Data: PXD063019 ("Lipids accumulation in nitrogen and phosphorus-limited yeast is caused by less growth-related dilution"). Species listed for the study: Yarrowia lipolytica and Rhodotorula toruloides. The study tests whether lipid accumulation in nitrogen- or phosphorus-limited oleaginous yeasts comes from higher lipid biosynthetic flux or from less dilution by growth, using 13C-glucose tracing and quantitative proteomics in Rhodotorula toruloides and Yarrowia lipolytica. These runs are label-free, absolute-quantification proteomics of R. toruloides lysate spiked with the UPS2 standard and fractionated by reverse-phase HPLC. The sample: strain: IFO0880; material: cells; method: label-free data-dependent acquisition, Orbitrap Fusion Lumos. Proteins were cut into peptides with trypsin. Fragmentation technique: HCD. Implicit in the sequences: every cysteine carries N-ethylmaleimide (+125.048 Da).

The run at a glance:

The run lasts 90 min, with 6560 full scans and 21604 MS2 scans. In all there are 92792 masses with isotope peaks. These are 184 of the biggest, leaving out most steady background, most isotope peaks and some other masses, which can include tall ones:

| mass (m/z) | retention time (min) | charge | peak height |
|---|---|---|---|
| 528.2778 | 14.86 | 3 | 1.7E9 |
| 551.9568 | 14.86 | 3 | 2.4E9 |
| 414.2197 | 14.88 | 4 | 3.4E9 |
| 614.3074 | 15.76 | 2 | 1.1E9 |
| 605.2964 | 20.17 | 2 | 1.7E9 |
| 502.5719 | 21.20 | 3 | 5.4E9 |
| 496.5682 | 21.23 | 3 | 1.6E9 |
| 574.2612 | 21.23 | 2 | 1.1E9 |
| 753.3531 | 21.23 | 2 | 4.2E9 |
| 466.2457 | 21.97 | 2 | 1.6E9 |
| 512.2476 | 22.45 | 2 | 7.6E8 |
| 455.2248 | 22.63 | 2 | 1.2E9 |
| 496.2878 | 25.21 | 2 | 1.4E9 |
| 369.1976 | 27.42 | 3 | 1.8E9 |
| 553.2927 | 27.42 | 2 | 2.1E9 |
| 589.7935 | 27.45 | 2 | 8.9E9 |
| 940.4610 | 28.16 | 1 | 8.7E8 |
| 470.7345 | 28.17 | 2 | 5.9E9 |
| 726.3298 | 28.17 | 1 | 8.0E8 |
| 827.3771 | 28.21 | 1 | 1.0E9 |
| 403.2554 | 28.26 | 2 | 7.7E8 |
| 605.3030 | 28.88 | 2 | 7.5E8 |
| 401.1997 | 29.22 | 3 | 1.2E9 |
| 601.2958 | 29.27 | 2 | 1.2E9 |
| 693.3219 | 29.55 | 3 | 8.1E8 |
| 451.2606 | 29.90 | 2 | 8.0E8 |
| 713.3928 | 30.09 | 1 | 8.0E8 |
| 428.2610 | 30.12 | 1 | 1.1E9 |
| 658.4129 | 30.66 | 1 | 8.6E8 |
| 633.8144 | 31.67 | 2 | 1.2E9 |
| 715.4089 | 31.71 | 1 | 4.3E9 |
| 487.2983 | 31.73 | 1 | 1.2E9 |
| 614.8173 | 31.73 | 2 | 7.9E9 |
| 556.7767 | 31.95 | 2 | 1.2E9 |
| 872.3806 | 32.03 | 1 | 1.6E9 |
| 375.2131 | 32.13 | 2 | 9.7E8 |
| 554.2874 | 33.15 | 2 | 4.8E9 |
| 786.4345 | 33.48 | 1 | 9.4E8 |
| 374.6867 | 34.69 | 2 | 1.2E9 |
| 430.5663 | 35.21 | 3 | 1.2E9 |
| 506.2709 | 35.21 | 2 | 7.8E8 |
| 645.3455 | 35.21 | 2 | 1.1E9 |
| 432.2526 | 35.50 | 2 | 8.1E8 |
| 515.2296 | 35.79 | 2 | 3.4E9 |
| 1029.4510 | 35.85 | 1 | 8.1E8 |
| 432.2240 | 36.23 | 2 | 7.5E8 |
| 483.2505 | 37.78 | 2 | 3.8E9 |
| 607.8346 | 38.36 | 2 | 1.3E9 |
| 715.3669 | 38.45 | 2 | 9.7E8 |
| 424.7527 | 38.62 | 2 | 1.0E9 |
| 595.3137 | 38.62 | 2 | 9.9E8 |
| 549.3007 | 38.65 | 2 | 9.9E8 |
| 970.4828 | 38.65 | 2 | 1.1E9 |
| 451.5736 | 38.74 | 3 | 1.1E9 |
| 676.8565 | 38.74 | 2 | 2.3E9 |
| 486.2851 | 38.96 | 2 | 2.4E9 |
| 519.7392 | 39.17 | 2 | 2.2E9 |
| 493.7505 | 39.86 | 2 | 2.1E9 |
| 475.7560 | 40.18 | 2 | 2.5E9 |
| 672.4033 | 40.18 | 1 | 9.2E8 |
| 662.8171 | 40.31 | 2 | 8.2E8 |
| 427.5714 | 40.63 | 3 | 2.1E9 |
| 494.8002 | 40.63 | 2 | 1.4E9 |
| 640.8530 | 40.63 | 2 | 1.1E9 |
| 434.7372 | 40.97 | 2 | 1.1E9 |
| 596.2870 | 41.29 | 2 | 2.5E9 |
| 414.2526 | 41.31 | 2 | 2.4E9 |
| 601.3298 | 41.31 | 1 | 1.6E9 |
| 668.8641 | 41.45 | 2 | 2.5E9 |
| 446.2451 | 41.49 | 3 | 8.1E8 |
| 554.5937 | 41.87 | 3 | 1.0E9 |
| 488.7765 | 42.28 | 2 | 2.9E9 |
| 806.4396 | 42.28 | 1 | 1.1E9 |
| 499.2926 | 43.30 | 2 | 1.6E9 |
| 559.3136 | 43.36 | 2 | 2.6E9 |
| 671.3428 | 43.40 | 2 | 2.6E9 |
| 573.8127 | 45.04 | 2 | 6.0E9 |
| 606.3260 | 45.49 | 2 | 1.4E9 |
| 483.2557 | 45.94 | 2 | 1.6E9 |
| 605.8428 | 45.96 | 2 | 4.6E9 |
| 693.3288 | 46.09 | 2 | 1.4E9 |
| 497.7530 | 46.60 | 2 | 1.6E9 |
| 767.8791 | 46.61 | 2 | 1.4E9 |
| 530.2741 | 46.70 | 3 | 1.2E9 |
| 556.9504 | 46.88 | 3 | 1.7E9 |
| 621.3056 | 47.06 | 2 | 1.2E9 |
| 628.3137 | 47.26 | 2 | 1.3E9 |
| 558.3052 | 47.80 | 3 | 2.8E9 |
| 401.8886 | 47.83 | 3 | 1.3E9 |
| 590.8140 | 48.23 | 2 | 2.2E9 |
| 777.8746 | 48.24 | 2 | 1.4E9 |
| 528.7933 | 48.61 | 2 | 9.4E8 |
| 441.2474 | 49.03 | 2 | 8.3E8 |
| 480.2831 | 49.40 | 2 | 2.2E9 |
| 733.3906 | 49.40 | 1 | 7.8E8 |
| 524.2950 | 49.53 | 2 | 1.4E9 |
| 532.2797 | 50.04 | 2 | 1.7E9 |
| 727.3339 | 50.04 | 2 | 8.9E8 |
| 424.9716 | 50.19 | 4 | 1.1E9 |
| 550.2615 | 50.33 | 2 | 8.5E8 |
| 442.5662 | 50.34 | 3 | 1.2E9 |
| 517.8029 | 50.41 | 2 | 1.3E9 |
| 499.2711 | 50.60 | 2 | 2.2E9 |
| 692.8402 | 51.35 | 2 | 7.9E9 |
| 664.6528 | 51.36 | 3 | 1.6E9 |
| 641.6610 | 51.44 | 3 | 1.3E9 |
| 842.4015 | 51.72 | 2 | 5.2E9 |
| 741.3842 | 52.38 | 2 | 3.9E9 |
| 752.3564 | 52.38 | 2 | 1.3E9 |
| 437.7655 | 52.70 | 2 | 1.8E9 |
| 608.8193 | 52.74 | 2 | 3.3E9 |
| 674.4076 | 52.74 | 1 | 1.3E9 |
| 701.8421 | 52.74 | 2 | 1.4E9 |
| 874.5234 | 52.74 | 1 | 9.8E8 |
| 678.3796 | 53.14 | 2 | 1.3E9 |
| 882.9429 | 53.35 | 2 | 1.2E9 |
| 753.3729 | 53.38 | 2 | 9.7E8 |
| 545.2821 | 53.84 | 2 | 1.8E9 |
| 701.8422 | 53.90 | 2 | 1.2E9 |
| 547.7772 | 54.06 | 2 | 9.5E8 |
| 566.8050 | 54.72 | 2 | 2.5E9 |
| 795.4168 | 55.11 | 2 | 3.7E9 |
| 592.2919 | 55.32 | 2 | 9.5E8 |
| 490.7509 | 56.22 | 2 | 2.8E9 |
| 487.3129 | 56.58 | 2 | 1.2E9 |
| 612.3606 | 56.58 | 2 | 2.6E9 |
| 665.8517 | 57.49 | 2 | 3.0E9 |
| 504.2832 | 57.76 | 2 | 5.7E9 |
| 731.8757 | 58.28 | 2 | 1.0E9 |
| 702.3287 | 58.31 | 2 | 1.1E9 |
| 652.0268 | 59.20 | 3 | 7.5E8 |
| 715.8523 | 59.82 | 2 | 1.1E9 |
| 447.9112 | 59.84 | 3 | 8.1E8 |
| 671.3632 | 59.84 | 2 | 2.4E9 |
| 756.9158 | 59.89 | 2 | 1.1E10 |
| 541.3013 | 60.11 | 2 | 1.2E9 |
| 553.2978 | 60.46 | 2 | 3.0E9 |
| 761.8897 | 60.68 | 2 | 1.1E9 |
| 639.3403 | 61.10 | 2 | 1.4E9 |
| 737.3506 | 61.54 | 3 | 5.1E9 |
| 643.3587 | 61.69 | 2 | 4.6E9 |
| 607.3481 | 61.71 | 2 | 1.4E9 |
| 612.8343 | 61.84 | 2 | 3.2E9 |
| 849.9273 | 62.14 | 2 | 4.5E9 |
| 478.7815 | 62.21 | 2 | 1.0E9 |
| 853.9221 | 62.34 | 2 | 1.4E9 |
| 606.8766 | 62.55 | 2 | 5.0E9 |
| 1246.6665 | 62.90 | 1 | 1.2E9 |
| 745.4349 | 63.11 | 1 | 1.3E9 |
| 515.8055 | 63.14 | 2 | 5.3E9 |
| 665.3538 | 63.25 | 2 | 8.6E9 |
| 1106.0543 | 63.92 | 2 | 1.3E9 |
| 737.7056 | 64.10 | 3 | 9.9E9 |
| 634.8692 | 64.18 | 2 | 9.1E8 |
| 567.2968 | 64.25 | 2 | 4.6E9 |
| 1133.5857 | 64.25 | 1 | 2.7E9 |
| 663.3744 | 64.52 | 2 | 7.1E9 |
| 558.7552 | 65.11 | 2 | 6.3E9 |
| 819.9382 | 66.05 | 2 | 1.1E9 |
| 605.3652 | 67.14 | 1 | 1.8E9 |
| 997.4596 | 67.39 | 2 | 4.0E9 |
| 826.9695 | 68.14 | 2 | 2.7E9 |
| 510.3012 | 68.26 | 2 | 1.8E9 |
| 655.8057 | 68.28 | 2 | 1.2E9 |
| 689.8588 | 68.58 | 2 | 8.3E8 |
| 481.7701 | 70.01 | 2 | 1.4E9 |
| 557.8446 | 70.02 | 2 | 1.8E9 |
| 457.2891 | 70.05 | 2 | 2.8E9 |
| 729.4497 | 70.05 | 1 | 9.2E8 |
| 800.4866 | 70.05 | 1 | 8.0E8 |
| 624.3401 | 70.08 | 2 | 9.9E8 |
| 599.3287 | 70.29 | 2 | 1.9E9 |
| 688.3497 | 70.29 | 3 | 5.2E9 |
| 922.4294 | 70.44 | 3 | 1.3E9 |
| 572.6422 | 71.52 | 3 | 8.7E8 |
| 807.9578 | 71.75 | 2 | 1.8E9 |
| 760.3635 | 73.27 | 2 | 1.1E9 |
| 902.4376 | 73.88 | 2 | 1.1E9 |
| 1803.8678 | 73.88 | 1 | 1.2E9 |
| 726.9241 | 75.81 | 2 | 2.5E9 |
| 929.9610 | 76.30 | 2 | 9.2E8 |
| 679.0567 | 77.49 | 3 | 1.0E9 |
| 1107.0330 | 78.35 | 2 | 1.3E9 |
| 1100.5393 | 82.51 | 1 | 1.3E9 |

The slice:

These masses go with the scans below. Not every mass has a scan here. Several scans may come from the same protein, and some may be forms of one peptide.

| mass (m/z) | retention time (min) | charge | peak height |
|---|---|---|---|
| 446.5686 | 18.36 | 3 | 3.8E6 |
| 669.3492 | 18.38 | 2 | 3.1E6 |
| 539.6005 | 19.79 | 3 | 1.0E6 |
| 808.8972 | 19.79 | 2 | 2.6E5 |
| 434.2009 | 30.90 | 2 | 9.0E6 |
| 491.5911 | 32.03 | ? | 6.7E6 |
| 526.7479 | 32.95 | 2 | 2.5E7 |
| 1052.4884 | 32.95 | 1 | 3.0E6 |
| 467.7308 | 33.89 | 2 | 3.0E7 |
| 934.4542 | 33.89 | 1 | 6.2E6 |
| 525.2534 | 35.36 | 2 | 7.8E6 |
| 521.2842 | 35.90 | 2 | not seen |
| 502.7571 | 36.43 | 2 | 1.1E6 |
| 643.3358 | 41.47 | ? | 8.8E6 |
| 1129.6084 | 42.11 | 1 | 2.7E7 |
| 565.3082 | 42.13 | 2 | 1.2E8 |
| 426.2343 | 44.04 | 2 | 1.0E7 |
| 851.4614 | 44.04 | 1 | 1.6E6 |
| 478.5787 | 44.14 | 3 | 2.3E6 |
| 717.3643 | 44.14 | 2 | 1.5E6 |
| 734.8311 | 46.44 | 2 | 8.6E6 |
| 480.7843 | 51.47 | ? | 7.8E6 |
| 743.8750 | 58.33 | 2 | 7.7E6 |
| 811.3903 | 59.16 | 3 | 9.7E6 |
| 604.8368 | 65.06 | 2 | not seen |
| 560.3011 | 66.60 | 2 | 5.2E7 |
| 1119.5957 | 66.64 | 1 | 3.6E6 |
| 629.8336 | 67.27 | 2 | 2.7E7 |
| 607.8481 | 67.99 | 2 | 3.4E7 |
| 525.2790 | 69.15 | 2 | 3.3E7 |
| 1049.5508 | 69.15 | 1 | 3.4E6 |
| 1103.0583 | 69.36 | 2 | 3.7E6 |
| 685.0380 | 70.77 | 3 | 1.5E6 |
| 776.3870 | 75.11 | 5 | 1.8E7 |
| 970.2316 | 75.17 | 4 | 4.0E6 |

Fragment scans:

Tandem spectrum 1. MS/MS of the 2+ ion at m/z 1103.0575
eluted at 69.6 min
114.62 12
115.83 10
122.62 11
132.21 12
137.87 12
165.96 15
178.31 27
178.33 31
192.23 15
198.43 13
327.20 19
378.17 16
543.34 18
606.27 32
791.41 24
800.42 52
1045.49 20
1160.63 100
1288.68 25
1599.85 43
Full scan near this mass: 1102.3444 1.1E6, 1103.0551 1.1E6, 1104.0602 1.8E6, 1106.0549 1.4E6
Peak labels: y5 (543.34), y12 (1160.63), y13 +Q (1288.68), y16 +PVD (1599.85), y16(2+) (800.42), b3 +FTE (378.17), b5 +LD (606.27), b9 (1045.49), y16-18(2+) (791.41)
Peptide candidates:
* FTELDPVDQPGFSGTATPVVK - strong
From: Proteophosphoglycan 5 (FGENESH: predicted gene_13.32, A0A0K3CT12)

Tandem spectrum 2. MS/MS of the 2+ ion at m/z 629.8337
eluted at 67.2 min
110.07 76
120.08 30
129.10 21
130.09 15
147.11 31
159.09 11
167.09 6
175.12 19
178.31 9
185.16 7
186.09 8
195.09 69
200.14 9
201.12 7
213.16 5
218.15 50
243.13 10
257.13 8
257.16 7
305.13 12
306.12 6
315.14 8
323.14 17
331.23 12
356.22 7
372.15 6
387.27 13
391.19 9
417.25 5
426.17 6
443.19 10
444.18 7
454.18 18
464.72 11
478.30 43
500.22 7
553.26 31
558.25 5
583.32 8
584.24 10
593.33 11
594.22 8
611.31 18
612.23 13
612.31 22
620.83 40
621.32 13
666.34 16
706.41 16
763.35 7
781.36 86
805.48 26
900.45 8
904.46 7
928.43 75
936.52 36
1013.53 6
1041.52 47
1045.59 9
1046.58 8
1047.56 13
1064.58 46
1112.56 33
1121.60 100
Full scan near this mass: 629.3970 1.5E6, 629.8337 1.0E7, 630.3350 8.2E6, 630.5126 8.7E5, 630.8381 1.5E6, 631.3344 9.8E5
Peak labels: y1 +K (147.11), y2 +A (218.15), y3 +L (331.23), y4 +F (478.30), y5 +D (593.33), y6 +L (706.41), y7 +V (805.48), y8 +M (936.52), y9 +Q (1064.58), y10 +G (1121.60), b2 +HG (195.09), b3 +Q (323.14), b4 +M (454.18), b5 +V (553.26), b6 +L (666.34), b7 +D (781.36), b7(2+) (391.19), b8 +F (928.43), b8(2+) (464.72), b9 +L (1041.52), b10 +A (1112.56), y1-18 (129.10), y1-17 (130.09), y2-18 (200.14), y2-17 (201.12), y9-18 (1046.58), y9-17 (1047.56), b3-18 (305.13), b3-17 (306.12), b7-18 (763.35), a2 (167.09), a9 (1013.53), precursor-18(2+) (620.83), precursor-17(2+) (621.32), internal VL-28 (185.16), internal GQ (186.09), internal VL (213.16), imm. H (110.07), imm. F (120.08)
Peptide candidates:
* HGQMVLDFLAK - very strong
From: a variant or close relative of Cytoplasmic dynein light intermediate chain 1 (Rt10032_c19g6194, A0A511KP77)

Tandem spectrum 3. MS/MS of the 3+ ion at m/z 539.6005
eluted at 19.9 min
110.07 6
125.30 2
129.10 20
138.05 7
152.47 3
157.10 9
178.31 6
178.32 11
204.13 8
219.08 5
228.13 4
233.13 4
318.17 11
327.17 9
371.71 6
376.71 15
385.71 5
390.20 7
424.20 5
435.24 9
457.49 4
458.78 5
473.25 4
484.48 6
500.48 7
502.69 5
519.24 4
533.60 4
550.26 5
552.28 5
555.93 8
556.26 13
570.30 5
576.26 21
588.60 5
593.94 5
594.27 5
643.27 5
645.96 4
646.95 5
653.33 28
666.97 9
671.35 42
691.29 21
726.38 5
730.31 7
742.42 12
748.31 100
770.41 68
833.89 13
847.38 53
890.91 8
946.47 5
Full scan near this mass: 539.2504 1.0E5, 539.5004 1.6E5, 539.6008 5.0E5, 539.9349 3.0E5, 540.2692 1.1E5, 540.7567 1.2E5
Peak labels: y2 +GK (204.13), y4 +GE (390.20), y5 +E (519.24), y6 +G (576.26), y7 +D (691.29), y8 +G (748.31), y9 +V (847.38), y9(2+) (424.20), b6 (570.30), b7 +T (671.35), b8 +V (770.41), b8(2+) (385.71), b9(2+) +V (435.24), y1-18 (129.10), b6-18 (552.28), b7-18 (653.33), b7-18(2+) (327.17), b8-18(2+) (376.71), a8 (742.42), precursor-18(3+) (533.60), internal VG (157.10)
Peptide candidates:
* RPGTGTTVVGDGEGEGK - very strong
From: Major facilitator superfamily domain-containing protein (AAT19DRAFT_12740, A0A2T0ACI3)

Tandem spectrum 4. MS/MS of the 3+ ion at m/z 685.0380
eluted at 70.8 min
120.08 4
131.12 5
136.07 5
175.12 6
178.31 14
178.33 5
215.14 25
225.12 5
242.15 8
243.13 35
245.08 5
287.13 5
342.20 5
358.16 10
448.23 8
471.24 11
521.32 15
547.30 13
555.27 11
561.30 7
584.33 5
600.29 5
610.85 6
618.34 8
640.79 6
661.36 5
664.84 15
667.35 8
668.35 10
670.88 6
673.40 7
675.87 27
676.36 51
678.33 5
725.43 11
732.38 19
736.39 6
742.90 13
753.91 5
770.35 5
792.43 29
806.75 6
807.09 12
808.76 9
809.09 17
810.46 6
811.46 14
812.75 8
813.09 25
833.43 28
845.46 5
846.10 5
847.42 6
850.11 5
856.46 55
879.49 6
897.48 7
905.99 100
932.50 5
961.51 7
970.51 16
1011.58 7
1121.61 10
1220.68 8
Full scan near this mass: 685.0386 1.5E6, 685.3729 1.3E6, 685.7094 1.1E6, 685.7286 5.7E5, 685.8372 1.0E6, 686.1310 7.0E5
Peak labels: y1 +R (175.12), y3 +SW (448.23), y4 +V (547.30), y5 +A (618.34), y6 +N (732.38), y7 +T (833.43), y8 +V (932.50), y12(2+) (664.84), y13(2+) +R (742.90), y14(2+) +V (792.43), y15(2+) +Q (856.46), y16(2+) +V (905.99), y17(2+) +E (970.51), b2 +LE (243.13), b3 +V (342.20), b6 +QVR (725.43), b10 (1121.61), b10(2+) (561.30), b11 +V (1220.68), b11(2+) (610.85), b14(2+) +TNA (753.91), y16-17(2+) (897.48), y17-18(2+) (961.51), b2-18 (225.12), a2 (215.14), internal TNA (287.13)
Peptide candidates:
* LEVQVRPPMAVTNAVSWR - very strong
From: RHTO0S01e05116g1_1 (RHTO0S_01e05116g, A0A061ADQ5)

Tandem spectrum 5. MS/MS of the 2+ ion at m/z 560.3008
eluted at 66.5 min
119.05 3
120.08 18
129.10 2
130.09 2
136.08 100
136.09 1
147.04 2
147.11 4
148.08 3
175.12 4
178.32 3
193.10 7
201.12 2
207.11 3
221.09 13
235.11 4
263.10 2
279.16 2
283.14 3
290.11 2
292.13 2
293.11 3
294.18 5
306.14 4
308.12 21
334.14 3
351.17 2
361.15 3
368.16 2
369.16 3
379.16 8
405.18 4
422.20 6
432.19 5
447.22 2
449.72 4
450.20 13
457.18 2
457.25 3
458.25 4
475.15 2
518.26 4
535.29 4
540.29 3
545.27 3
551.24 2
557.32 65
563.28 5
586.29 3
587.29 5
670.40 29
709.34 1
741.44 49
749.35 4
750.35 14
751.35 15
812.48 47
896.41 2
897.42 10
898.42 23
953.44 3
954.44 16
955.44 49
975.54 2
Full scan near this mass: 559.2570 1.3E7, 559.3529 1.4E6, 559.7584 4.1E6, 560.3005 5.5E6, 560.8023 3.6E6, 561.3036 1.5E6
Peak labels: y1 +R (175.12), y4 +PWV (557.32), y5 +L (670.40), y6 +A (741.44), y7 +A (812.48), y8 +Y (975.54), b3 +SGY (308.12), b4 +A (379.16), b5 +A (450.20), b6 +L (563.28), y4-17 (540.29), b3-18 (290.11), b4-18 (361.15), b5-18 (432.19), b6-18 (545.27), a4 (351.17), a5 (422.20), a6 (535.29), internal YA-28 (207.11), internal YA (235.11), internal GYA (292.13), internal YAA (306.14), imm. Y (136.08)
Peptide candidates:
* SGYAALPWVR - very strong
From: RHTO0S01e05116g1_1 (RHTO0S_01e05116g, A0A061ADQ5)
Likely also present: YGFYEYFK [z=2] - y1 (147.11), b2 (221.09), y2 (294.18), b3 (368.16), y3 (457.25), y4 (586.29), y5 (749.35), y6 (896.41), y7 (953.44)

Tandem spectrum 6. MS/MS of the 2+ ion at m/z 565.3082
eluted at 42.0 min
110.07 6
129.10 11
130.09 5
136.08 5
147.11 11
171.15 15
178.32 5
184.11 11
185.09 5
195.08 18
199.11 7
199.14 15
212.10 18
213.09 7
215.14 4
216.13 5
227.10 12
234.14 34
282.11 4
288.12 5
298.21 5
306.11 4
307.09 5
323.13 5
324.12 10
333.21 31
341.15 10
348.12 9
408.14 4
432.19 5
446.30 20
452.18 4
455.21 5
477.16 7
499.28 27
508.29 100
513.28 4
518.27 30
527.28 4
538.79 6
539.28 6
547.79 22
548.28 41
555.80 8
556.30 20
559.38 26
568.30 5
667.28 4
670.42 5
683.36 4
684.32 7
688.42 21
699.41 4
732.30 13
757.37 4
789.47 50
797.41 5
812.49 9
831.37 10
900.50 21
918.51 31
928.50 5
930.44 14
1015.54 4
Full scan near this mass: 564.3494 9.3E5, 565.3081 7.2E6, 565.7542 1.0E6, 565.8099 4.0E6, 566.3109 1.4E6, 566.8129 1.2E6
Peak labels: y1 +K (147.11), y2 +S (234.14), y3 +V (333.21), y4 +I (446.30), y5 +L (559.38), y6 +E (688.42), y7 +T (789.47), y8 +E (918.51), y9(2+) +P (508.29), b2 +NP (212.10), b3 +E (341.15), b6 +TEL (684.32), y1-18 (129.10), y1-17 (130.09), y2-18 (216.13), y6-18 (670.42), y8-18 (900.50), y9-18(2+) (499.28), b2-17 (195.08), b3-18 (323.13), b3-17 (324.12), a2 (184.11), precursor-18(2+) (556.30), internal PE-28 (199.11), internal PE (227.10), internal PETELI (683.36)
Peptide candidates:
* NPETELIVSK - very strong
From: RHTO0S18e00474g1_1 (RHTO0S_18e00474g, A0A061BEP9)
Likely also present: VVVVGDGACGK [z=2] - b2 (199.14), b3 (298.21), y3 (432.19), y7 (732.30), y8 (831.37)

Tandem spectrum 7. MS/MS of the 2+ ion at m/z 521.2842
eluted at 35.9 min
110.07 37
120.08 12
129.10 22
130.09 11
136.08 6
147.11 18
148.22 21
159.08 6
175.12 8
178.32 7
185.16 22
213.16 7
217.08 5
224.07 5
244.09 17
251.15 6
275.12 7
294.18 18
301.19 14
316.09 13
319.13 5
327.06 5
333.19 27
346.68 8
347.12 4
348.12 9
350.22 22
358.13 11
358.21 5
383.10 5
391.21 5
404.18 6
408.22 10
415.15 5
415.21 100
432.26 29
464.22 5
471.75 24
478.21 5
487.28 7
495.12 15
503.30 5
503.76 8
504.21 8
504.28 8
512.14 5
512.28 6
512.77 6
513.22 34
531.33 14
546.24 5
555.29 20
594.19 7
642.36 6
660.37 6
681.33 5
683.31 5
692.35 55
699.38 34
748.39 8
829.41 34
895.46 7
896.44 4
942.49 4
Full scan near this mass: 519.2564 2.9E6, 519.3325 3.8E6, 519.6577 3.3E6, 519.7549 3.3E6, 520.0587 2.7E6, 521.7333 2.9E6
Peak labels: no ion series assigned
Peptide candidates: no peptide assigned

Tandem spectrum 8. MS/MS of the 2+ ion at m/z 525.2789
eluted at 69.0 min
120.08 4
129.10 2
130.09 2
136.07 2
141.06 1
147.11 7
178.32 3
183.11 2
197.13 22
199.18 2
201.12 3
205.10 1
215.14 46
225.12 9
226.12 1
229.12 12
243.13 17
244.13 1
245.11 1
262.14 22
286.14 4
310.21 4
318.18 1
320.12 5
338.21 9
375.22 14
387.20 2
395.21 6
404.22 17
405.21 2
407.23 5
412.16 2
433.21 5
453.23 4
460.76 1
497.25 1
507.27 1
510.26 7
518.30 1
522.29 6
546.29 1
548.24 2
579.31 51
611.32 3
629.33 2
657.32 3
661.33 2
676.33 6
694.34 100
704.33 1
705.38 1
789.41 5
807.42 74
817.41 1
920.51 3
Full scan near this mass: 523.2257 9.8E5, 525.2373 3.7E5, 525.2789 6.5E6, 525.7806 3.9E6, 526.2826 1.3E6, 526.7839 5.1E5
Peak labels: y1 +K (147.11), y2 +D (262.14), y3 +I (375.22), y4 +F (522.29), y5 +G (579.31), y6 +D (694.34), y7 +L (807.42), y7(2+) (404.22), y8 +L (920.51), y8(2+) (460.76), b2 +EL (243.13), y1-18 (129.10), y1-17 (130.09), y2-18 (244.13), y2-17 (245.11), y6-18 (676.33), y7-18 (789.41), y7-18(2+) (395.21), b2-18 (225.12), b3-18 (338.21), b4-18 (453.23), b5-18 (510.26), b6-18 (657.32), a2 (215.14), internal LD-28 (201.12), internal GF (205.10), internal LD (229.12), internal LDG (286.14), internal GFI (318.18), internal DGF (320.12), internal LDGF (433.21), imm. F (120.08)
Peptide candidates:
* ELLDGFIDK - very strong
From: RHTO0S18e00474g1_1 (RHTO0S_18e00474g, A0A061BEP9)

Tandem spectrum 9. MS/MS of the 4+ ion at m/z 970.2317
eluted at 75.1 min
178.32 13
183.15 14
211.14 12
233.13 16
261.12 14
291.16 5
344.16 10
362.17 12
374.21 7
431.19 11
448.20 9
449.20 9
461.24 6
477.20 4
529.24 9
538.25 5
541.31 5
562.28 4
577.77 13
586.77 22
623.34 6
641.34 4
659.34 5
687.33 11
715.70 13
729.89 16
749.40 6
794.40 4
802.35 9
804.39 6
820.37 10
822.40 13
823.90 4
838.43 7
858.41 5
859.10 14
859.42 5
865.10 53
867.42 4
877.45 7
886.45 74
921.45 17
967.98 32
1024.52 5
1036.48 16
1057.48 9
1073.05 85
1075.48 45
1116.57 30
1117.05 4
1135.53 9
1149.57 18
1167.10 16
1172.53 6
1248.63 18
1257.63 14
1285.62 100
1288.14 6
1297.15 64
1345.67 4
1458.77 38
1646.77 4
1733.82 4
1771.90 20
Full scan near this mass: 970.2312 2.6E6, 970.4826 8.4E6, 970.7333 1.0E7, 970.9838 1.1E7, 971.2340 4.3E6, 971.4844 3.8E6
Peak labels: y3 +GSK (291.16), y5 +HL (541.31), y7 +AH (749.40), y9 +GD (921.45), y9(2+) (461.24), y10 +D (1036.48), y11 +I (1149.57), y12 +V (1248.63), y14 +PL (1458.77), y14(2+) (729.89), y17 +PTD (1771.90), y17(2+) (886.45), y18(2+) +Y (967.98), y19(2+) +L (1024.52), y20(2+) +P (1073.05), y20(3+) (715.70), y21(2+) +S (1116.57), y22(2+) +T (1167.10), y24(2+) +PY (1297.15), y24(3+) (865.10), b3 +FYH (448.20), b7 (820.37), b10 +PSA (1075.48), b10(2+) (538.25), b11 +P (1172.53), b11(2+) (586.77), b12 +I (1285.62), b15 +PYT (1646.77), b15(2+) (823.90), b16 +S (1733.82), b16(2+) (867.42), y17-18(2+) (877.45), y24-18(2+) (1288.14), b7-18 (802.35), b10-18 (1057.48), b10-18(2+) (529.24), b11-18(2+) (577.77), b16-18(2+) (858.41), a12 (1257.63), internal PI-28 (183.15), internal PI (211.14), internal PY-28 (233.13), internal PY (261.12), internal PYT-18 (344.16), internal PYT (362.17), internal IPY (374.21), internal PYTS (449.20), internal YPTD (477.20), internal PTDPLV (623.34), internal PIPYTS (659.34), internal PLYPTD (687.33)
Peptide candidates:
* FYHPSSTPSAPIPYTSPLYPTDPLVIDGDAHHLGSK - very strong
From: Adenosylmethionine decarboxylase (AAT19DRAFT_11217, A0A2S9ZXG7)

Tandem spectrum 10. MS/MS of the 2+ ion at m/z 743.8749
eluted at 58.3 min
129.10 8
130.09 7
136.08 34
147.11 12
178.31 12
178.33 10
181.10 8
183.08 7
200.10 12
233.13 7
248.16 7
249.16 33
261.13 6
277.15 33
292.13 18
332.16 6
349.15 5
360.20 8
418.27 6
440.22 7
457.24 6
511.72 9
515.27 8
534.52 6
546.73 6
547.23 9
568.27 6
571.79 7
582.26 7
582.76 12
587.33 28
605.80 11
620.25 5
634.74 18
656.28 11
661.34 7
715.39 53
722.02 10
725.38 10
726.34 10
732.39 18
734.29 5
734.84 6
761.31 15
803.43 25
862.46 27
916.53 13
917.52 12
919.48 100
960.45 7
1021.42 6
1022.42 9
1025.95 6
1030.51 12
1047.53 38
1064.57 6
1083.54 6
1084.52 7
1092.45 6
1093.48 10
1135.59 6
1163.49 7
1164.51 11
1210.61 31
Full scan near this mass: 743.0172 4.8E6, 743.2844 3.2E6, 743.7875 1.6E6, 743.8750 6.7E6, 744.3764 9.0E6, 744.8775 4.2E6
Peak labels: y4 (360.20), y7 +GGL (587.33), y9 +GA (715.39), y10 +F (862.46), y11 +G (919.48), y12 +Q (1047.53), y13 +Y (1210.61), y13(2+) (605.80), b2 +LY (277.15), b3 +Y (440.22), b4 +Q (568.27), y12-17 (1030.51), a2 (249.16), internal YQ (292.13), internal YQG (349.15), imm. Y (136.08)
Peptide candidates:
* LYYQGFGAGGLGGAR - very strong
From: BY PROTMAP: gi|472581057|gb|EMS18812.1| ubiquitin-protein ligase Sel1/Ubx2 [Rhodosporidium toruloides NP11] gi|647403173|emb|CDR49331.1| RHTO0S25e01464g1_1 [Rhodosporidium toruloides] (FGENESH: predicted gene_9.370, A0A0K3CJR6)

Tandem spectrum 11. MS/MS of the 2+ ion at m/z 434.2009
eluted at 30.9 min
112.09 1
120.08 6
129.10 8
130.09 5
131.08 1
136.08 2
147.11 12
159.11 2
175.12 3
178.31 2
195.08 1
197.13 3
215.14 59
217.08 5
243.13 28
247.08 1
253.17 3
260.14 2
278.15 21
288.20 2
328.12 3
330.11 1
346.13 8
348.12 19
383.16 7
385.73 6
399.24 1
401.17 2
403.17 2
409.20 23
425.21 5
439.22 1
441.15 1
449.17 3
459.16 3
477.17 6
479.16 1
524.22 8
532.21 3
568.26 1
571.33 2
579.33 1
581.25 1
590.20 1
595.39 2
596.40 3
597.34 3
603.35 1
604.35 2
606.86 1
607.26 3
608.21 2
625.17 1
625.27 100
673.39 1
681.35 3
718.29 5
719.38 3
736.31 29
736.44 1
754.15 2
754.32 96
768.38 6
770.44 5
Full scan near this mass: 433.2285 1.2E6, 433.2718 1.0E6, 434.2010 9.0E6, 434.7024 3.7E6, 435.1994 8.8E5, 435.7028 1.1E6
Peak labels: y1 +K (147.11), y2 +M (278.15), y3 +M (409.20), y4 +D (524.22), y5 +T (625.27), y6 +E (754.32), b2 +IE (243.13), y1-18 (129.10), y1-17 (130.09), y2-18 (260.14), y5-18 (607.26), y6-18 (736.31), a2 (215.14), internal TD (217.08), internal DM (247.08), internal ETD-18 (328.12), internal TDM-18 (330.11), internal ETD (346.13), internal TDM (348.12), internal ETDM (477.17)
Peptide candidates:
* IETDMMK - very strong
From: Ubiquitin-conjugating enzyme/RWD-like protein (AAT19DRAFT_12729, A0A2T0ACH0)

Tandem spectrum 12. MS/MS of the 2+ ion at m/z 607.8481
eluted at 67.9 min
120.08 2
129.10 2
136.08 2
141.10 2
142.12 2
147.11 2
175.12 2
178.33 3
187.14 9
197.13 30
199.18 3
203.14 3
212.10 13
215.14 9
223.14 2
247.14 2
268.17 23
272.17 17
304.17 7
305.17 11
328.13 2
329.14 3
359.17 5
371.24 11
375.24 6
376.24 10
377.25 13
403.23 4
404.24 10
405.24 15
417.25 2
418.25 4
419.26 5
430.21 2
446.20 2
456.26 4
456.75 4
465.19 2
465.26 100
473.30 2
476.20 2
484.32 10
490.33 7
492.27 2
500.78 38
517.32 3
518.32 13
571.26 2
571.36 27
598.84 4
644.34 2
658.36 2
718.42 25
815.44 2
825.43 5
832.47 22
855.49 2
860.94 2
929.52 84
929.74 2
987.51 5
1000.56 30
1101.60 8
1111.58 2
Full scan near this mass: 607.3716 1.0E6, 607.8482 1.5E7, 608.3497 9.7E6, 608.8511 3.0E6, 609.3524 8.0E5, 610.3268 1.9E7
Peak labels: y1 +R (175.12), y2 +P (272.17), y3 +V (371.24), y4 +L (484.32), y5 +S (571.36), y6 +F (718.42), y7 +N (832.47), y8 +P (929.52), y8(2+) (465.26), y9 +A (1000.56), y9(2+) (500.78), y10 +T (1101.60), b2 +LT (215.14), b6 (644.34), y7-17 (815.44), y8-18(2+) (456.26), y8-17(2+) (456.75), y9-17(2+) (492.27), b2-18 (197.13), b3-18 (268.17), a2 (187.14), precursor-18(2+) (598.84), internal PN (212.10), internal PNF (359.17), internal APNF (430.21), internal PNFS (446.20), imm. F (120.08)
Peptide candidates:
* LTAPNFSLVPR - weak
* LTAPNFSIVPR - weak
From: RHTO0S23e01222g1_1 (RHTO0S_23e01222g, A0A061BMC8)

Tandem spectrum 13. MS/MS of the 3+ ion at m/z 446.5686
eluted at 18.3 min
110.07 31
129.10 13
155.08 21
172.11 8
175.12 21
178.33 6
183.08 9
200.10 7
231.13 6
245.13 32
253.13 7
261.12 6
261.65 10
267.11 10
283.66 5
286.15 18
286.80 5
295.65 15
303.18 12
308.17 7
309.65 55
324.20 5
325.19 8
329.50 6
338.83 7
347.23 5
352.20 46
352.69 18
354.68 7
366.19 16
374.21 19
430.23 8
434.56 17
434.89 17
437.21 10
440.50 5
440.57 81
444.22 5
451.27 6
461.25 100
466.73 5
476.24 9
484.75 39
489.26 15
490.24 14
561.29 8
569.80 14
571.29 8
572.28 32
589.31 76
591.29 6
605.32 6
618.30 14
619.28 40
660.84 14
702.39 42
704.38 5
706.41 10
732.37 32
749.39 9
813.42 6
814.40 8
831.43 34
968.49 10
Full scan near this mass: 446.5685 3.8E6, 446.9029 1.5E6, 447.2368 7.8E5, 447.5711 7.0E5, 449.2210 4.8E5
Peak labels: y1 +R (175.12), y2 +Q (303.18), y3 +A (374.21), y4 +S (461.25), y5 +Q (589.31), y6 +I (702.39), y7 +E (831.43), y8 +H (968.49), y8(2+) (484.75), y10(2+) +AV (569.80), y11(2+) +A (605.32), b2 +QA (200.10), b7 (749.39), y2-17 (286.15), y4-17 (444.22), y5-18 (571.29), y5-17 (572.28), y7-18 (813.42), y7-17 (814.40), y8-17(2+) (476.24), y10-17(2+) (561.29), b2-17 (183.08), b3-18 (253.13), b4-18 (352.20), b5-18 (489.26), b5-17 (490.24), b5-18(2+) (245.13), b6-18 (618.30), b6-17 (619.28), b6-18(2+) (309.65), b7-17 (732.37), b7-18(2+) (366.19), b8-18(2+) (430.23), a2 (172.11), precursor-18(3+) (440.57), internal HE (267.11), internal AVH (308.17), internal AVHE (437.21), imm. H (110.07)
Peptide candidates:
* QAAVHEIQSAQR - very strong
From: Proteophosphoglycan 5 (FGENESH: predicted gene_13.32, A0A0K3CT12)

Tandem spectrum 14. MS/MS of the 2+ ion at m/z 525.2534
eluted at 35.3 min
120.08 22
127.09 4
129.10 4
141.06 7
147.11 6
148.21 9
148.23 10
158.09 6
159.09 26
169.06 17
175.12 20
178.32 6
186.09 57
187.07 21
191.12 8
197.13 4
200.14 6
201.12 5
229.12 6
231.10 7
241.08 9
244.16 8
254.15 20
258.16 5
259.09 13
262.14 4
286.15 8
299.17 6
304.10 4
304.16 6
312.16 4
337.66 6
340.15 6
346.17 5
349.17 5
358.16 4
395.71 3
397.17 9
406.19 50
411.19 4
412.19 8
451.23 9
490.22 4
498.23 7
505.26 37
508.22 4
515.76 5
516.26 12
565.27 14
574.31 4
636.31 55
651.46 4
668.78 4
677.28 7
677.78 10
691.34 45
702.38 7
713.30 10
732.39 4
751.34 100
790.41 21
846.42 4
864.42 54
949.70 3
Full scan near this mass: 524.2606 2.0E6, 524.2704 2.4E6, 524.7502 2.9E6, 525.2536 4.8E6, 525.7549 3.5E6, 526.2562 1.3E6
Peak labels: y1 +R (175.12), y2 +E (304.16), y3 +F (451.23), y4 +N (565.27), y5 +A (636.31), y6 +D (751.34), y7 +I (864.42), b2 +AN (186.09), b3 +I (299.17), y2-18 (286.15), b2-17 (169.06), b4-17 (397.17), a2 (158.09), internal DA (187.07), internal ID-28 (201.12), internal ID (229.12), imm. F (120.08)
Peptide candidates:
* ANIDANFER - very strong
From: ATPase, V1/A1 complex, subunit E (FGENESH: predicted gene_10.281, A0A0K3CKU5)

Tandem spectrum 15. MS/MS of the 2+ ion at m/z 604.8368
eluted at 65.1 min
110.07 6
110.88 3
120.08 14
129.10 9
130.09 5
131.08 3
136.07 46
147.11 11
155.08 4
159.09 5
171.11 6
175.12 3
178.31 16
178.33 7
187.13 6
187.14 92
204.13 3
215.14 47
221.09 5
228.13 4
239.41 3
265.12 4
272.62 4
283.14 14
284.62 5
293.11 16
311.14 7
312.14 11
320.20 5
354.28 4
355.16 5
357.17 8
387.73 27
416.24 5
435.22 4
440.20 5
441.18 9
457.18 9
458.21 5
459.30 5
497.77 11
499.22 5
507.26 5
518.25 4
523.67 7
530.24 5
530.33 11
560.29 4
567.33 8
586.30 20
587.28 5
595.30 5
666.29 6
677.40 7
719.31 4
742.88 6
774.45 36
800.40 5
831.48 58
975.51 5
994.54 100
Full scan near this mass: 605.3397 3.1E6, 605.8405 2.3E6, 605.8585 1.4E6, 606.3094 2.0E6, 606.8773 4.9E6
Peak labels: y1 +K (147.11), y4 +QAI (459.30), y5 +A (530.33), y6 +F (677.40), y7 +P (774.45), y7(2+) (387.73), y8 +G (831.48), y8(2+) (416.24), y9 +Y (994.54), y9(2+) (497.77), b2 +TL (215.14), b4 +YG (435.22), y1-18 (129.10), y1-17 (130.09), a2 (187.14), internal GP (155.08), internal YG (221.09), imm. F (120.08), imm. Y (136.07)
Peptide candidates:
* TLYGPFAQAIK - very strong
From: Cytoplasmic dynein light intermediate chain 1 (Rt10032_c19g6194, A0A511KP77)

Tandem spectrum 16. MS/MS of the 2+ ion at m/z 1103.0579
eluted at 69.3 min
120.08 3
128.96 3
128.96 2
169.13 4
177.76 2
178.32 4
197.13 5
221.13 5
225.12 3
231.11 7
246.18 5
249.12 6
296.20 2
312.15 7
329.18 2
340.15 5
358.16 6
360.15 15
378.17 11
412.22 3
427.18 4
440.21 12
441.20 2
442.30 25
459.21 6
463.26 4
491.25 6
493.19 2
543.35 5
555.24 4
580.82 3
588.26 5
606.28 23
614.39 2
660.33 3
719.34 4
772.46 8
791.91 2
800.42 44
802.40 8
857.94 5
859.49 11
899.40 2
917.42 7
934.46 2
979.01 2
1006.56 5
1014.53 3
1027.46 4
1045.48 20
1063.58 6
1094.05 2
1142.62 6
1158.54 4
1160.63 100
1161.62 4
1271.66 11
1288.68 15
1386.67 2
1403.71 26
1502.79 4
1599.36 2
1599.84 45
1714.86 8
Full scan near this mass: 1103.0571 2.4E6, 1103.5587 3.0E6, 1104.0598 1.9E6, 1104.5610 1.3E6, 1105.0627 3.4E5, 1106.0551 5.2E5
The same precursor as scan 1 and at about the same time. Recurring here: scan 1's b3, b5, b9, y5, y12, y13, y16 and y16(2+).
Peak labels: y2 +VK (246.18), y4 +PV (442.30), y5 +T (543.35), y6 +A (614.39), y8 +GT (772.46), y9 +S (859.49), y10 +F (1006.56), y11 +G (1063.58), y12 +P (1160.63), y12(2+) (580.82), y13 +Q (1288.68), y14 +D (1403.71), y15 +V (1502.79), y16 +P (1599.84), y16(2+) (800.42), y17 +D (1714.86), y17(2+) (857.94), b2 +FT (249.12), b3 +E (378.17), b4 +L (491.25), b5 +D (606.28), b7 +PV (802.40), b8 +D (917.42), b9 +Q (1045.48), y12-18 (1142.62), y13-17 (1271.66), y16-17(2+) (791.91), b2-18 (231.11), b3-18 (360.15), b5-18 (588.26), a2 (221.13), a4 (463.26), precursor-18(2+) (1094.05), internal PV-28 (169.13), internal PV (197.13), internal PVV (296.20), internal DPV (312.15), internal ELD-18 (340.15), internal ELD (358.16), internal DPVD (427.18), internal PVDQ (440.21), internal TELD (459.21), imm. F (120.08)
Peptide candidates:
* FTELDPVDQPGFSGTATPVVK - very strong
From: Proteophosphoglycan 5 (FGENESH: predicted gene_13.32, A0A0K3CT12)

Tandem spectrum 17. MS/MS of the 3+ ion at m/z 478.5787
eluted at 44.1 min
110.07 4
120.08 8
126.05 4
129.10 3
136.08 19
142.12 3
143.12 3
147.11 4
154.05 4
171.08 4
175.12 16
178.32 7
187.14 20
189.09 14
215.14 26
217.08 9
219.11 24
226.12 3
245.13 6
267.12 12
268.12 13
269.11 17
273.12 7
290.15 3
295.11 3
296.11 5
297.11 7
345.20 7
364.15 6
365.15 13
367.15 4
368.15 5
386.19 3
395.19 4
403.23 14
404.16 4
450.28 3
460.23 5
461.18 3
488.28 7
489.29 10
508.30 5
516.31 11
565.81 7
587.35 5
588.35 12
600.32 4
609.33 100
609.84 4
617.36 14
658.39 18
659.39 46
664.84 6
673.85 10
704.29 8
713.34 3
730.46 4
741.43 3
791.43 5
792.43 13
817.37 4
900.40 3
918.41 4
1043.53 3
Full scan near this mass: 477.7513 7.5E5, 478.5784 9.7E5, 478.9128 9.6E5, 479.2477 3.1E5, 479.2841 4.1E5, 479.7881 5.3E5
Peak labels: y1 +R (175.12), y2 +D (290.15), y3 +L (403.23), y4 +I (516.31), y5 +T (617.36), y8(2+) +REI (508.30), y9(2+) +D (565.81), y10(2+) +S (609.33), y11(2+) +E (673.85), b2 +SE (217.08), b6 (704.29), b7 +I (817.37), b8 +T (918.41), y2-17 (273.12), y10-18(2+) (600.32), y11-18(2+) (664.84), b8-18 (900.40), a2 (189.09)
Peptide candidates:
* SESDREITILDR - very strong
From: Proteophosphoglycan 5 (FGENESH: predicted gene_13.32, A0A0K3CT12)

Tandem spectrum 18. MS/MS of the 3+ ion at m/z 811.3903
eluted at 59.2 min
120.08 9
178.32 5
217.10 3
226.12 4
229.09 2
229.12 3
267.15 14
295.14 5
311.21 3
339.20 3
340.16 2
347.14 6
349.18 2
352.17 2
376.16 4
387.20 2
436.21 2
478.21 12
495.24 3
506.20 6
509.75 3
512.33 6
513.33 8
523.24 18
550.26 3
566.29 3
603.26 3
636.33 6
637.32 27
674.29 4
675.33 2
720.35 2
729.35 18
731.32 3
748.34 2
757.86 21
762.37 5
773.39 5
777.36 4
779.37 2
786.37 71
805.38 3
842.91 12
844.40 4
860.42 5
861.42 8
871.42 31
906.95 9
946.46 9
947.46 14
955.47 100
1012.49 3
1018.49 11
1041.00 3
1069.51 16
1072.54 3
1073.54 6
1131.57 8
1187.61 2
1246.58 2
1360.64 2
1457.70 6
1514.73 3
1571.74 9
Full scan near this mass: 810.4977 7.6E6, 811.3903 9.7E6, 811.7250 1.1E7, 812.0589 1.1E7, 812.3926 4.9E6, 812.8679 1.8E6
Peak labels: y3 +SSR (349.18), y4 +S (436.21), y6 +LS (636.33), y7 +H (773.39), y7(2+) (387.20), y8 +S (860.42), y9 +S (947.46), y10 +A (1018.49), y10(2+) (509.75), y11 +L (1131.57), y11(2+) (566.29), y14 +GGD (1360.64), y15 +P (1457.70), y15(2+) (729.35), y16 +G (1514.73), y16(2+) (757.86), y17 +G (1571.74), y17(2+) (786.37), y18(2+) +I (842.91), y19(2+) +G (871.42), y20(2+) +A (906.95), y22(2+) +NP (1012.49), y23(2+) +G (1041.00), y24(2+) +G (1069.51), y25(3+) +F (762.37), b2 +FF (295.14), b3 +G (352.17), b8 (748.34), b9 +I (861.42), b21(2+) (955.47), y15-18(2+) (720.35), y17-18(2+) (777.36), b5-17 (506.20), b6-17 (603.26), b7-17 (674.29), b8-17 (731.32), b9-17 (844.40), b21-18(2+) (946.46), a2 (267.15), precursor-18(3+) (805.38), internal PAG (226.12), internal GGN (229.09), internal DL (229.12), internal PAGI (339.20), internal GNPA (340.16), internal FGGN (376.16), imm. F (120.08)
Peptide candidates:
* FFGGNPAGIGGPGGDLASSHLSSSSR - very strong
From: dynamin GTPase (FGENESH: predicted gene_9.12, A0A0K3CK64)

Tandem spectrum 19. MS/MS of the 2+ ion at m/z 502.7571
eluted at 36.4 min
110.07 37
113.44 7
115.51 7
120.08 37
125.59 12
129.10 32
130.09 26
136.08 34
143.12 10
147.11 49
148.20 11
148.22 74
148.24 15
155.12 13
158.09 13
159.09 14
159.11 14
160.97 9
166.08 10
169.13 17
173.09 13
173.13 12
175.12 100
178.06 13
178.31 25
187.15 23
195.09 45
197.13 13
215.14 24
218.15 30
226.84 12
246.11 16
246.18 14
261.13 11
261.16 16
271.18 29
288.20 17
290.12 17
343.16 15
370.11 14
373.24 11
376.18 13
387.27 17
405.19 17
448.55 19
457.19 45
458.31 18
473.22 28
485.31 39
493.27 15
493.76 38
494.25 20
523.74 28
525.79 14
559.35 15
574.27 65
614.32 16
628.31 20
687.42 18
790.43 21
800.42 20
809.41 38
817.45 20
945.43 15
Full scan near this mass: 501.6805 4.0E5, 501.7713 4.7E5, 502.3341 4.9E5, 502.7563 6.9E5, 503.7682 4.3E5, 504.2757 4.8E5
Peak labels: no ion series assigned
Peptide candidates: none found

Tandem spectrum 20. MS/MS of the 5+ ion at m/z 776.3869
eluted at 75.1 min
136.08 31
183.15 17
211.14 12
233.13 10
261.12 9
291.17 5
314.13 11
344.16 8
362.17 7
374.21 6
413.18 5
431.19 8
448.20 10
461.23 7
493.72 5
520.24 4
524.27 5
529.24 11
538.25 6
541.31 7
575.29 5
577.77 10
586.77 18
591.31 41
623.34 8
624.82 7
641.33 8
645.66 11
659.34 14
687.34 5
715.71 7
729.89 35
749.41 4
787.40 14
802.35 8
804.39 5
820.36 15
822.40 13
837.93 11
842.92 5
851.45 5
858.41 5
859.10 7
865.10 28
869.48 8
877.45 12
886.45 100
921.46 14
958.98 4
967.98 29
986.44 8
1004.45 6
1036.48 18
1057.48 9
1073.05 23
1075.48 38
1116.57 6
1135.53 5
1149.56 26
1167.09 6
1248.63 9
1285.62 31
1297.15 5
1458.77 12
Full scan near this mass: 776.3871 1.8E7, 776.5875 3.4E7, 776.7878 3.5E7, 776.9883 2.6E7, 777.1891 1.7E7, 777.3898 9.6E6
Same neutral mass as scan 9, at another charge and at about the same time. The peaks in common include that scan's y17(2+), y18(2+), y20(2+), y20(3+), y21(2+), y22(2+), y24(2+) and y24(3+).
Peak labels: y3 +GSK (291.17), y5 +HL (541.31), y7 +AH (749.41), y9 +GD (921.46), y9(2+) (461.23), y10 +D (1036.48), y11 +I (1149.56), y11(2+) (575.29), y12 +V (1248.63), y12(2+) (624.82), y14 +PL (1458.77), y14(2+) (729.89), y15(2+) +D (787.40), y16(2+) +T (837.93), y17(2+) +P (886.45), y17(3+) (591.31), y18(2+) +Y (967.98), y18(3+) (645.66), y20(2+) +PL (1073.05), y20(3+) (715.71), y21(2+) +S (1116.57), y22(2+) +T (1167.09), y24(2+) +PY (1297.15), y24(3+) (865.10), b3 +FYH (448.20), b7 (820.36), b9 +PS (1004.45), b10 +A (1075.48), b10(2+) (538.25), b11(2+) +P (586.77), b12 +I (1285.62), y17-18(2+) (877.45), y18-18(2+) (958.98), b7-18 (802.35), b9-18 (986.44), b9-18(2+) (493.72), b10-18 (1057.48), b10-18(2+) (529.24), b11-18(2+) (577.77), b16-18(2+) (858.41), internal PI-28 (183.15), internal PI (211.14), internal PY-28 (233.13), internal PY (261.12), internal PTD (314.13), internal PYT-18 (344.16), internal PYT (362.17), internal IPY (374.21), internal PTDPLV (623.34), internal PIPYTS (659.34), internal PLYPTD (687.34), imm. Y (136.08)
Peptide candidates:
* FYHPSSTPSAPIPYTSPLYPTDPLVIDGDAHHLGSK - very strong
From: Adenosylmethionine decarboxylase (AAT19DRAFT_11217, A0A2S9ZXG7)

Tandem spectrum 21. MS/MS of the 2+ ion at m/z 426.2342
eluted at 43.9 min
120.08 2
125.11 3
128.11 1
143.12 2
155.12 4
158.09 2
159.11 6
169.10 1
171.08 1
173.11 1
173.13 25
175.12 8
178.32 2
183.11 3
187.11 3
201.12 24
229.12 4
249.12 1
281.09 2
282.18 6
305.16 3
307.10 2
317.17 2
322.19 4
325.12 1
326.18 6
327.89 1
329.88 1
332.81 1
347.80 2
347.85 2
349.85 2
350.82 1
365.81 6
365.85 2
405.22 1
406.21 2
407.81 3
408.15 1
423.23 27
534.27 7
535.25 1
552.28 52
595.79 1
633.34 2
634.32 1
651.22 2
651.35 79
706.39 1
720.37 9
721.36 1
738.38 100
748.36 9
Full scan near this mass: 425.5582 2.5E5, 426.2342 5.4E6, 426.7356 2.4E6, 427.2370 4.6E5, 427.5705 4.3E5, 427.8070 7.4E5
Peak labels: y1 +R (175.12), y2 +F (322.19), y3 +T (423.23), y4 +E (552.28), y5 +V (651.35), y5(2+) (326.18), y6 +S (738.38), b2 +LS (201.12), y1-17 (158.09), y2-17 (305.16), y3-18 (405.22), y3-17 (406.21), y4-18 (534.27), y4-17 (535.25), y5-18 (633.34), y5-17 (634.32), y5-18(2+) (317.17), y6-18 (720.37), b2-18 (183.11), b3-18 (282.18), a2 (173.13), internal SV-28 (159.11), internal SV-18 (169.10), internal SV (187.11), internal VE (229.12), internal TF (249.12), imm. F (120.08)
Peptide candidates:
* LSVETFR - very strong
From: Cytoplasmic dynein light intermediate chain 1 (Rt10032_c19g6194, A0A511KP77)

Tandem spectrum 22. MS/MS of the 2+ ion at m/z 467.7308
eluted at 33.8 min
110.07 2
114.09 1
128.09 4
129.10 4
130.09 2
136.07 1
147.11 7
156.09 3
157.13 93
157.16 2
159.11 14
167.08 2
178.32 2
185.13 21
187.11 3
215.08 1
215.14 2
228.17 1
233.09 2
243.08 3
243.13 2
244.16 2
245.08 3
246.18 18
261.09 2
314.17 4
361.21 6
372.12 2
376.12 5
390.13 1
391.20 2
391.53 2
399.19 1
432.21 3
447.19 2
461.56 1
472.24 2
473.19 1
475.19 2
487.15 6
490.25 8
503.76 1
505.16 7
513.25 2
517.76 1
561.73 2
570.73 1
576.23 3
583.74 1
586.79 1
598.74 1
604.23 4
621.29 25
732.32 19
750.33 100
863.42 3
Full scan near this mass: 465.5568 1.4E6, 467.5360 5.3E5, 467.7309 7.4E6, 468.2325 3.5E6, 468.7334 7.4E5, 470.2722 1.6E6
Peak labels: y1 +K (147.11), y2 +V (246.18), y3 +D (361.21), y4 +E (490.25), y5 +M (621.29), y6 +E (750.33), y7 +I (863.42), y7(2+) (432.21), b2 +AI (185.13), b3 +E (314.17), y1-18 (129.10), y1-17 (130.09), y2-18 (228.17), y4-18 (472.24), y6-18 (732.32), a2 (157.13), internal IE-28 (215.14), internal EM-28 (233.09), internal EM-18 (243.08), internal IE (243.13), internal ED (245.08), internal EM (261.09), internal EME-18 (372.12), internal MED (376.12), internal EME (390.13), internal MEDV (475.19), internal EMED (505.16)
Peptide candidates:
* AIEMEDVK - very strong
From: RHTO0S01e05116g1_1 (RHTO0S_01e05116g, A0A061ADQ5)

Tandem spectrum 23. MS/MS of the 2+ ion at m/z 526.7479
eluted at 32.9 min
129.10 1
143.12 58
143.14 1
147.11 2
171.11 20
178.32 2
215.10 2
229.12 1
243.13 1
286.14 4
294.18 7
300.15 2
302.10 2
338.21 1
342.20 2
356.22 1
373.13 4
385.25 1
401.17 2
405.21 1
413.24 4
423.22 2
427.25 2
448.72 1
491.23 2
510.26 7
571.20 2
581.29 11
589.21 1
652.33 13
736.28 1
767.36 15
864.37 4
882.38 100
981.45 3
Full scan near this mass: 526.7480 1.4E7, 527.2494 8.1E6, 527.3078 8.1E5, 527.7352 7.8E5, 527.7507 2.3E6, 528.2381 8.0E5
Peak labels: y1 +K (147.11), y2 +F (294.18), y3 +E (423.22), y4 +S (510.26), y5 +A (581.29), y6 +A (652.33), y7 +D (767.36), y8 +D (882.38), y9 +V (981.45), y9(2+) (491.23), b2 +AV (171.11), b3 +D (286.14), b4 +D (401.17), y1-18 (129.10), y3-18 (405.21), y8-18 (864.37), a2 (143.12), internal VD (215.10), internal DDA (302.10), internal DDAA (373.13)
Peptide candidates:
* AVDDAASEFK - very strong
From: ATPase, V1/A1 complex, subunit E (FGENESH: predicted gene_10.281, A0A0K3CKU5)

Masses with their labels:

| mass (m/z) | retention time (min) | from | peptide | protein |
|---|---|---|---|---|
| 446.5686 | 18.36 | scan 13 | QAAVHEIQSAQR | Proteophosphoglycan 5 (A0A0K3CT12) |
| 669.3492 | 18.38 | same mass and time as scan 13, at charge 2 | QAAVHEIQSAQR | Proteophosphoglycan 5 (A0A0K3CT12) |
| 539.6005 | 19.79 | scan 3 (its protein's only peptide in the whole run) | RPGTGTTVVGDGEGEGK | Major facilitator superfamily domain-containing protein (A0A2T0ACI3) (rests on one peptide) |
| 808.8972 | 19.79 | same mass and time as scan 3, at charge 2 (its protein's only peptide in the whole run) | RPGTGTTVVGDGEGEGK | Major facilitator superfamily domain-containing protein (A0A2T0ACI3) (rests on one peptide) |
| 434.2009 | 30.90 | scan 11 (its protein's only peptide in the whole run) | IETDMMK | Ubiquitin-conjugating enzyme/RWD-like protein (A0A2T0ACH0) (rests on one peptide) |
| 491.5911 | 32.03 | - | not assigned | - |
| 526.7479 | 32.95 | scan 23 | AVDDAASEFK | ATPase, V1/A1 complex, subunit E (A0A0K3CKU5) |
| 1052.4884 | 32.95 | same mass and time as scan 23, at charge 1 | AVDDAASEFK | ATPase, V1/A1 complex, subunit E (A0A0K3CKU5) |
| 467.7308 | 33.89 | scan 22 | AIEMEDVK | RHTO0S01e05116g1_1 (A0A061ADQ5) |
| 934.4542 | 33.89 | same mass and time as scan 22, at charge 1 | AIEMEDVK | RHTO0S01e05116g1_1 (A0A061ADQ5) |
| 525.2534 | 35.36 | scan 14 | ANIDANFER | ATPase, V1/A1 complex, subunit E (A0A0K3CKU5) |
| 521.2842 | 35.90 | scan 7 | not assigned | - |
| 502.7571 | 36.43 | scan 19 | not assigned | - |
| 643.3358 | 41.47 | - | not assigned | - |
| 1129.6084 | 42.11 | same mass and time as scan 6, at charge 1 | NPETELIVSK | RHTO0S18e00474g1_1 (A0A061BEP9) |
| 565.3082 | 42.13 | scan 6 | NPETELIVSK | RHTO0S18e00474g1_1 (A0A061BEP9) |
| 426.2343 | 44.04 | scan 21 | LSVETFR | Cytoplasmic dynein light intermediate chain 1 (A0A511KP77) |
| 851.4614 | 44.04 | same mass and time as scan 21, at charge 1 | LSVETFR | Cytoplasmic dynein light intermediate chain 1 (A0A511KP77) |
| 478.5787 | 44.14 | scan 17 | SESDREITILDR | Proteophosphoglycan 5 (A0A0K3CT12) |
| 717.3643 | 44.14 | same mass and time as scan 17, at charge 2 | SESDREITILDR | Proteophosphoglycan 5 (A0A0K3CT12) |
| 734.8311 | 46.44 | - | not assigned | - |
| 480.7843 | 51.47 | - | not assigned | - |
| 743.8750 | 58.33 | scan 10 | LYYQGFGAGGLGGAR | BY PROTMAP: gi|472581057|gb|EMS18812.1| ubiquitin-protein ligase Sel1/Ubx2 [Rhodosporidium toruloides NP11] gi|647403173|emb|CDR49331.1| RHTO0S25e01464g1_1 [Rhodosporidium toruloides] (A0A0K3CJR6) |
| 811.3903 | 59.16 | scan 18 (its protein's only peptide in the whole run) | FFGGNPAGIGGPGGDLASSHLSSSSR | dynamin GTPase (A0A0K3CK64) (rests on one peptide) |
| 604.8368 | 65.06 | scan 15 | TLYGPFAQAIK | Cytoplasmic dynein light intermediate chain 1 (A0A511KP77) |
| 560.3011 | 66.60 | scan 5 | SGYAALPWVR | RHTO0S01e05116g1_1 (A0A061ADQ5) |
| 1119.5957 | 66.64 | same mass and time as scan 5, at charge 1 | SGYAALPWVR | RHTO0S01e05116g1_1 (A0A061ADQ5) |
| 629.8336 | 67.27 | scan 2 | HGQMVLDFLAK | a variant or close relative of Cytoplasmic dynein light intermediate chain 1 (A0A511KP77) |
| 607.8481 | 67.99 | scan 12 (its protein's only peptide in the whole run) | LTAPNFSLVPR (I or L uncertain) | RHTO0S23e01222g1_1 (A0A061BMC8) (rests on one peptide) |
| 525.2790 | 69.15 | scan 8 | ELLDGFIDK | RHTO0S18e00474g1_1 (A0A061BEP9) |
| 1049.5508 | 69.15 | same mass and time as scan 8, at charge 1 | ELLDGFIDK | RHTO0S18e00474g1_1 (A0A061BEP9) |
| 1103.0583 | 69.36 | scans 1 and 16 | FTELDPVDQPGFSGTATPVVK | Proteophosphoglycan 5 (A0A0K3CT12) |
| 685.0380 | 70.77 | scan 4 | LEVQVRPPMAVTNAVSWR | RHTO0S01e05116g1_1 (A0A061ADQ5) |
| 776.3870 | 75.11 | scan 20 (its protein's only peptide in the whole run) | FYHPSSTPSAPIPYTSPLYPTDPLVIDGDAHHLGSK | Adenosylmethionine decarboxylase (A0A2S9ZXG7) (rests on one peptide) |
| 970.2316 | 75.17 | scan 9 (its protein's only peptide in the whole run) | FYHPSSTPSAPIPYTSPLYPTDPLVIDGDAHHLGSK | Adenosylmethionine decarboxylase (A0A2S9ZXG7) (rests on one peptide) |

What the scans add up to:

- Scans 1, 13, 16 and 17: 3 peptides of Proteophosphoglycan 5 (FGENESH: predicted gene_13.32, A0A0K3CT12). These scans cover residues 509-529, 899-910 and 1372-1383 of its 1859 residues.
- Scans 2, 15 and 21: 3 peptides of Cytoplasmic dynein light intermediate chain 1 (Rt10032_c19g6194, A0A511KP77) or of its close relatives.
- Scans 4, 5 and 22: 3 peptides of RHTO0S01e05116g1_1 (RHTO0S_01e05116g, A0A061ADQ5). These scans cover residues 144-161, 232-239 and 403-412 of its 439 residues.
- Scans 6 and 8: 2 peptides of RHTO0S18e00474g1_1 (RHTO0S_18e00474g, A0A061BEP9). These scans cover residues 88-96 and 105-114 of its 403 residues.
- Scans 14 and 23: 2 peptides of ATPase, V1/A1 complex, subunit E (FGENESH: predicted gene_10.281, A0A0K3CKU5). These scans cover residues 52-60 and 148-157 of its 223 residues.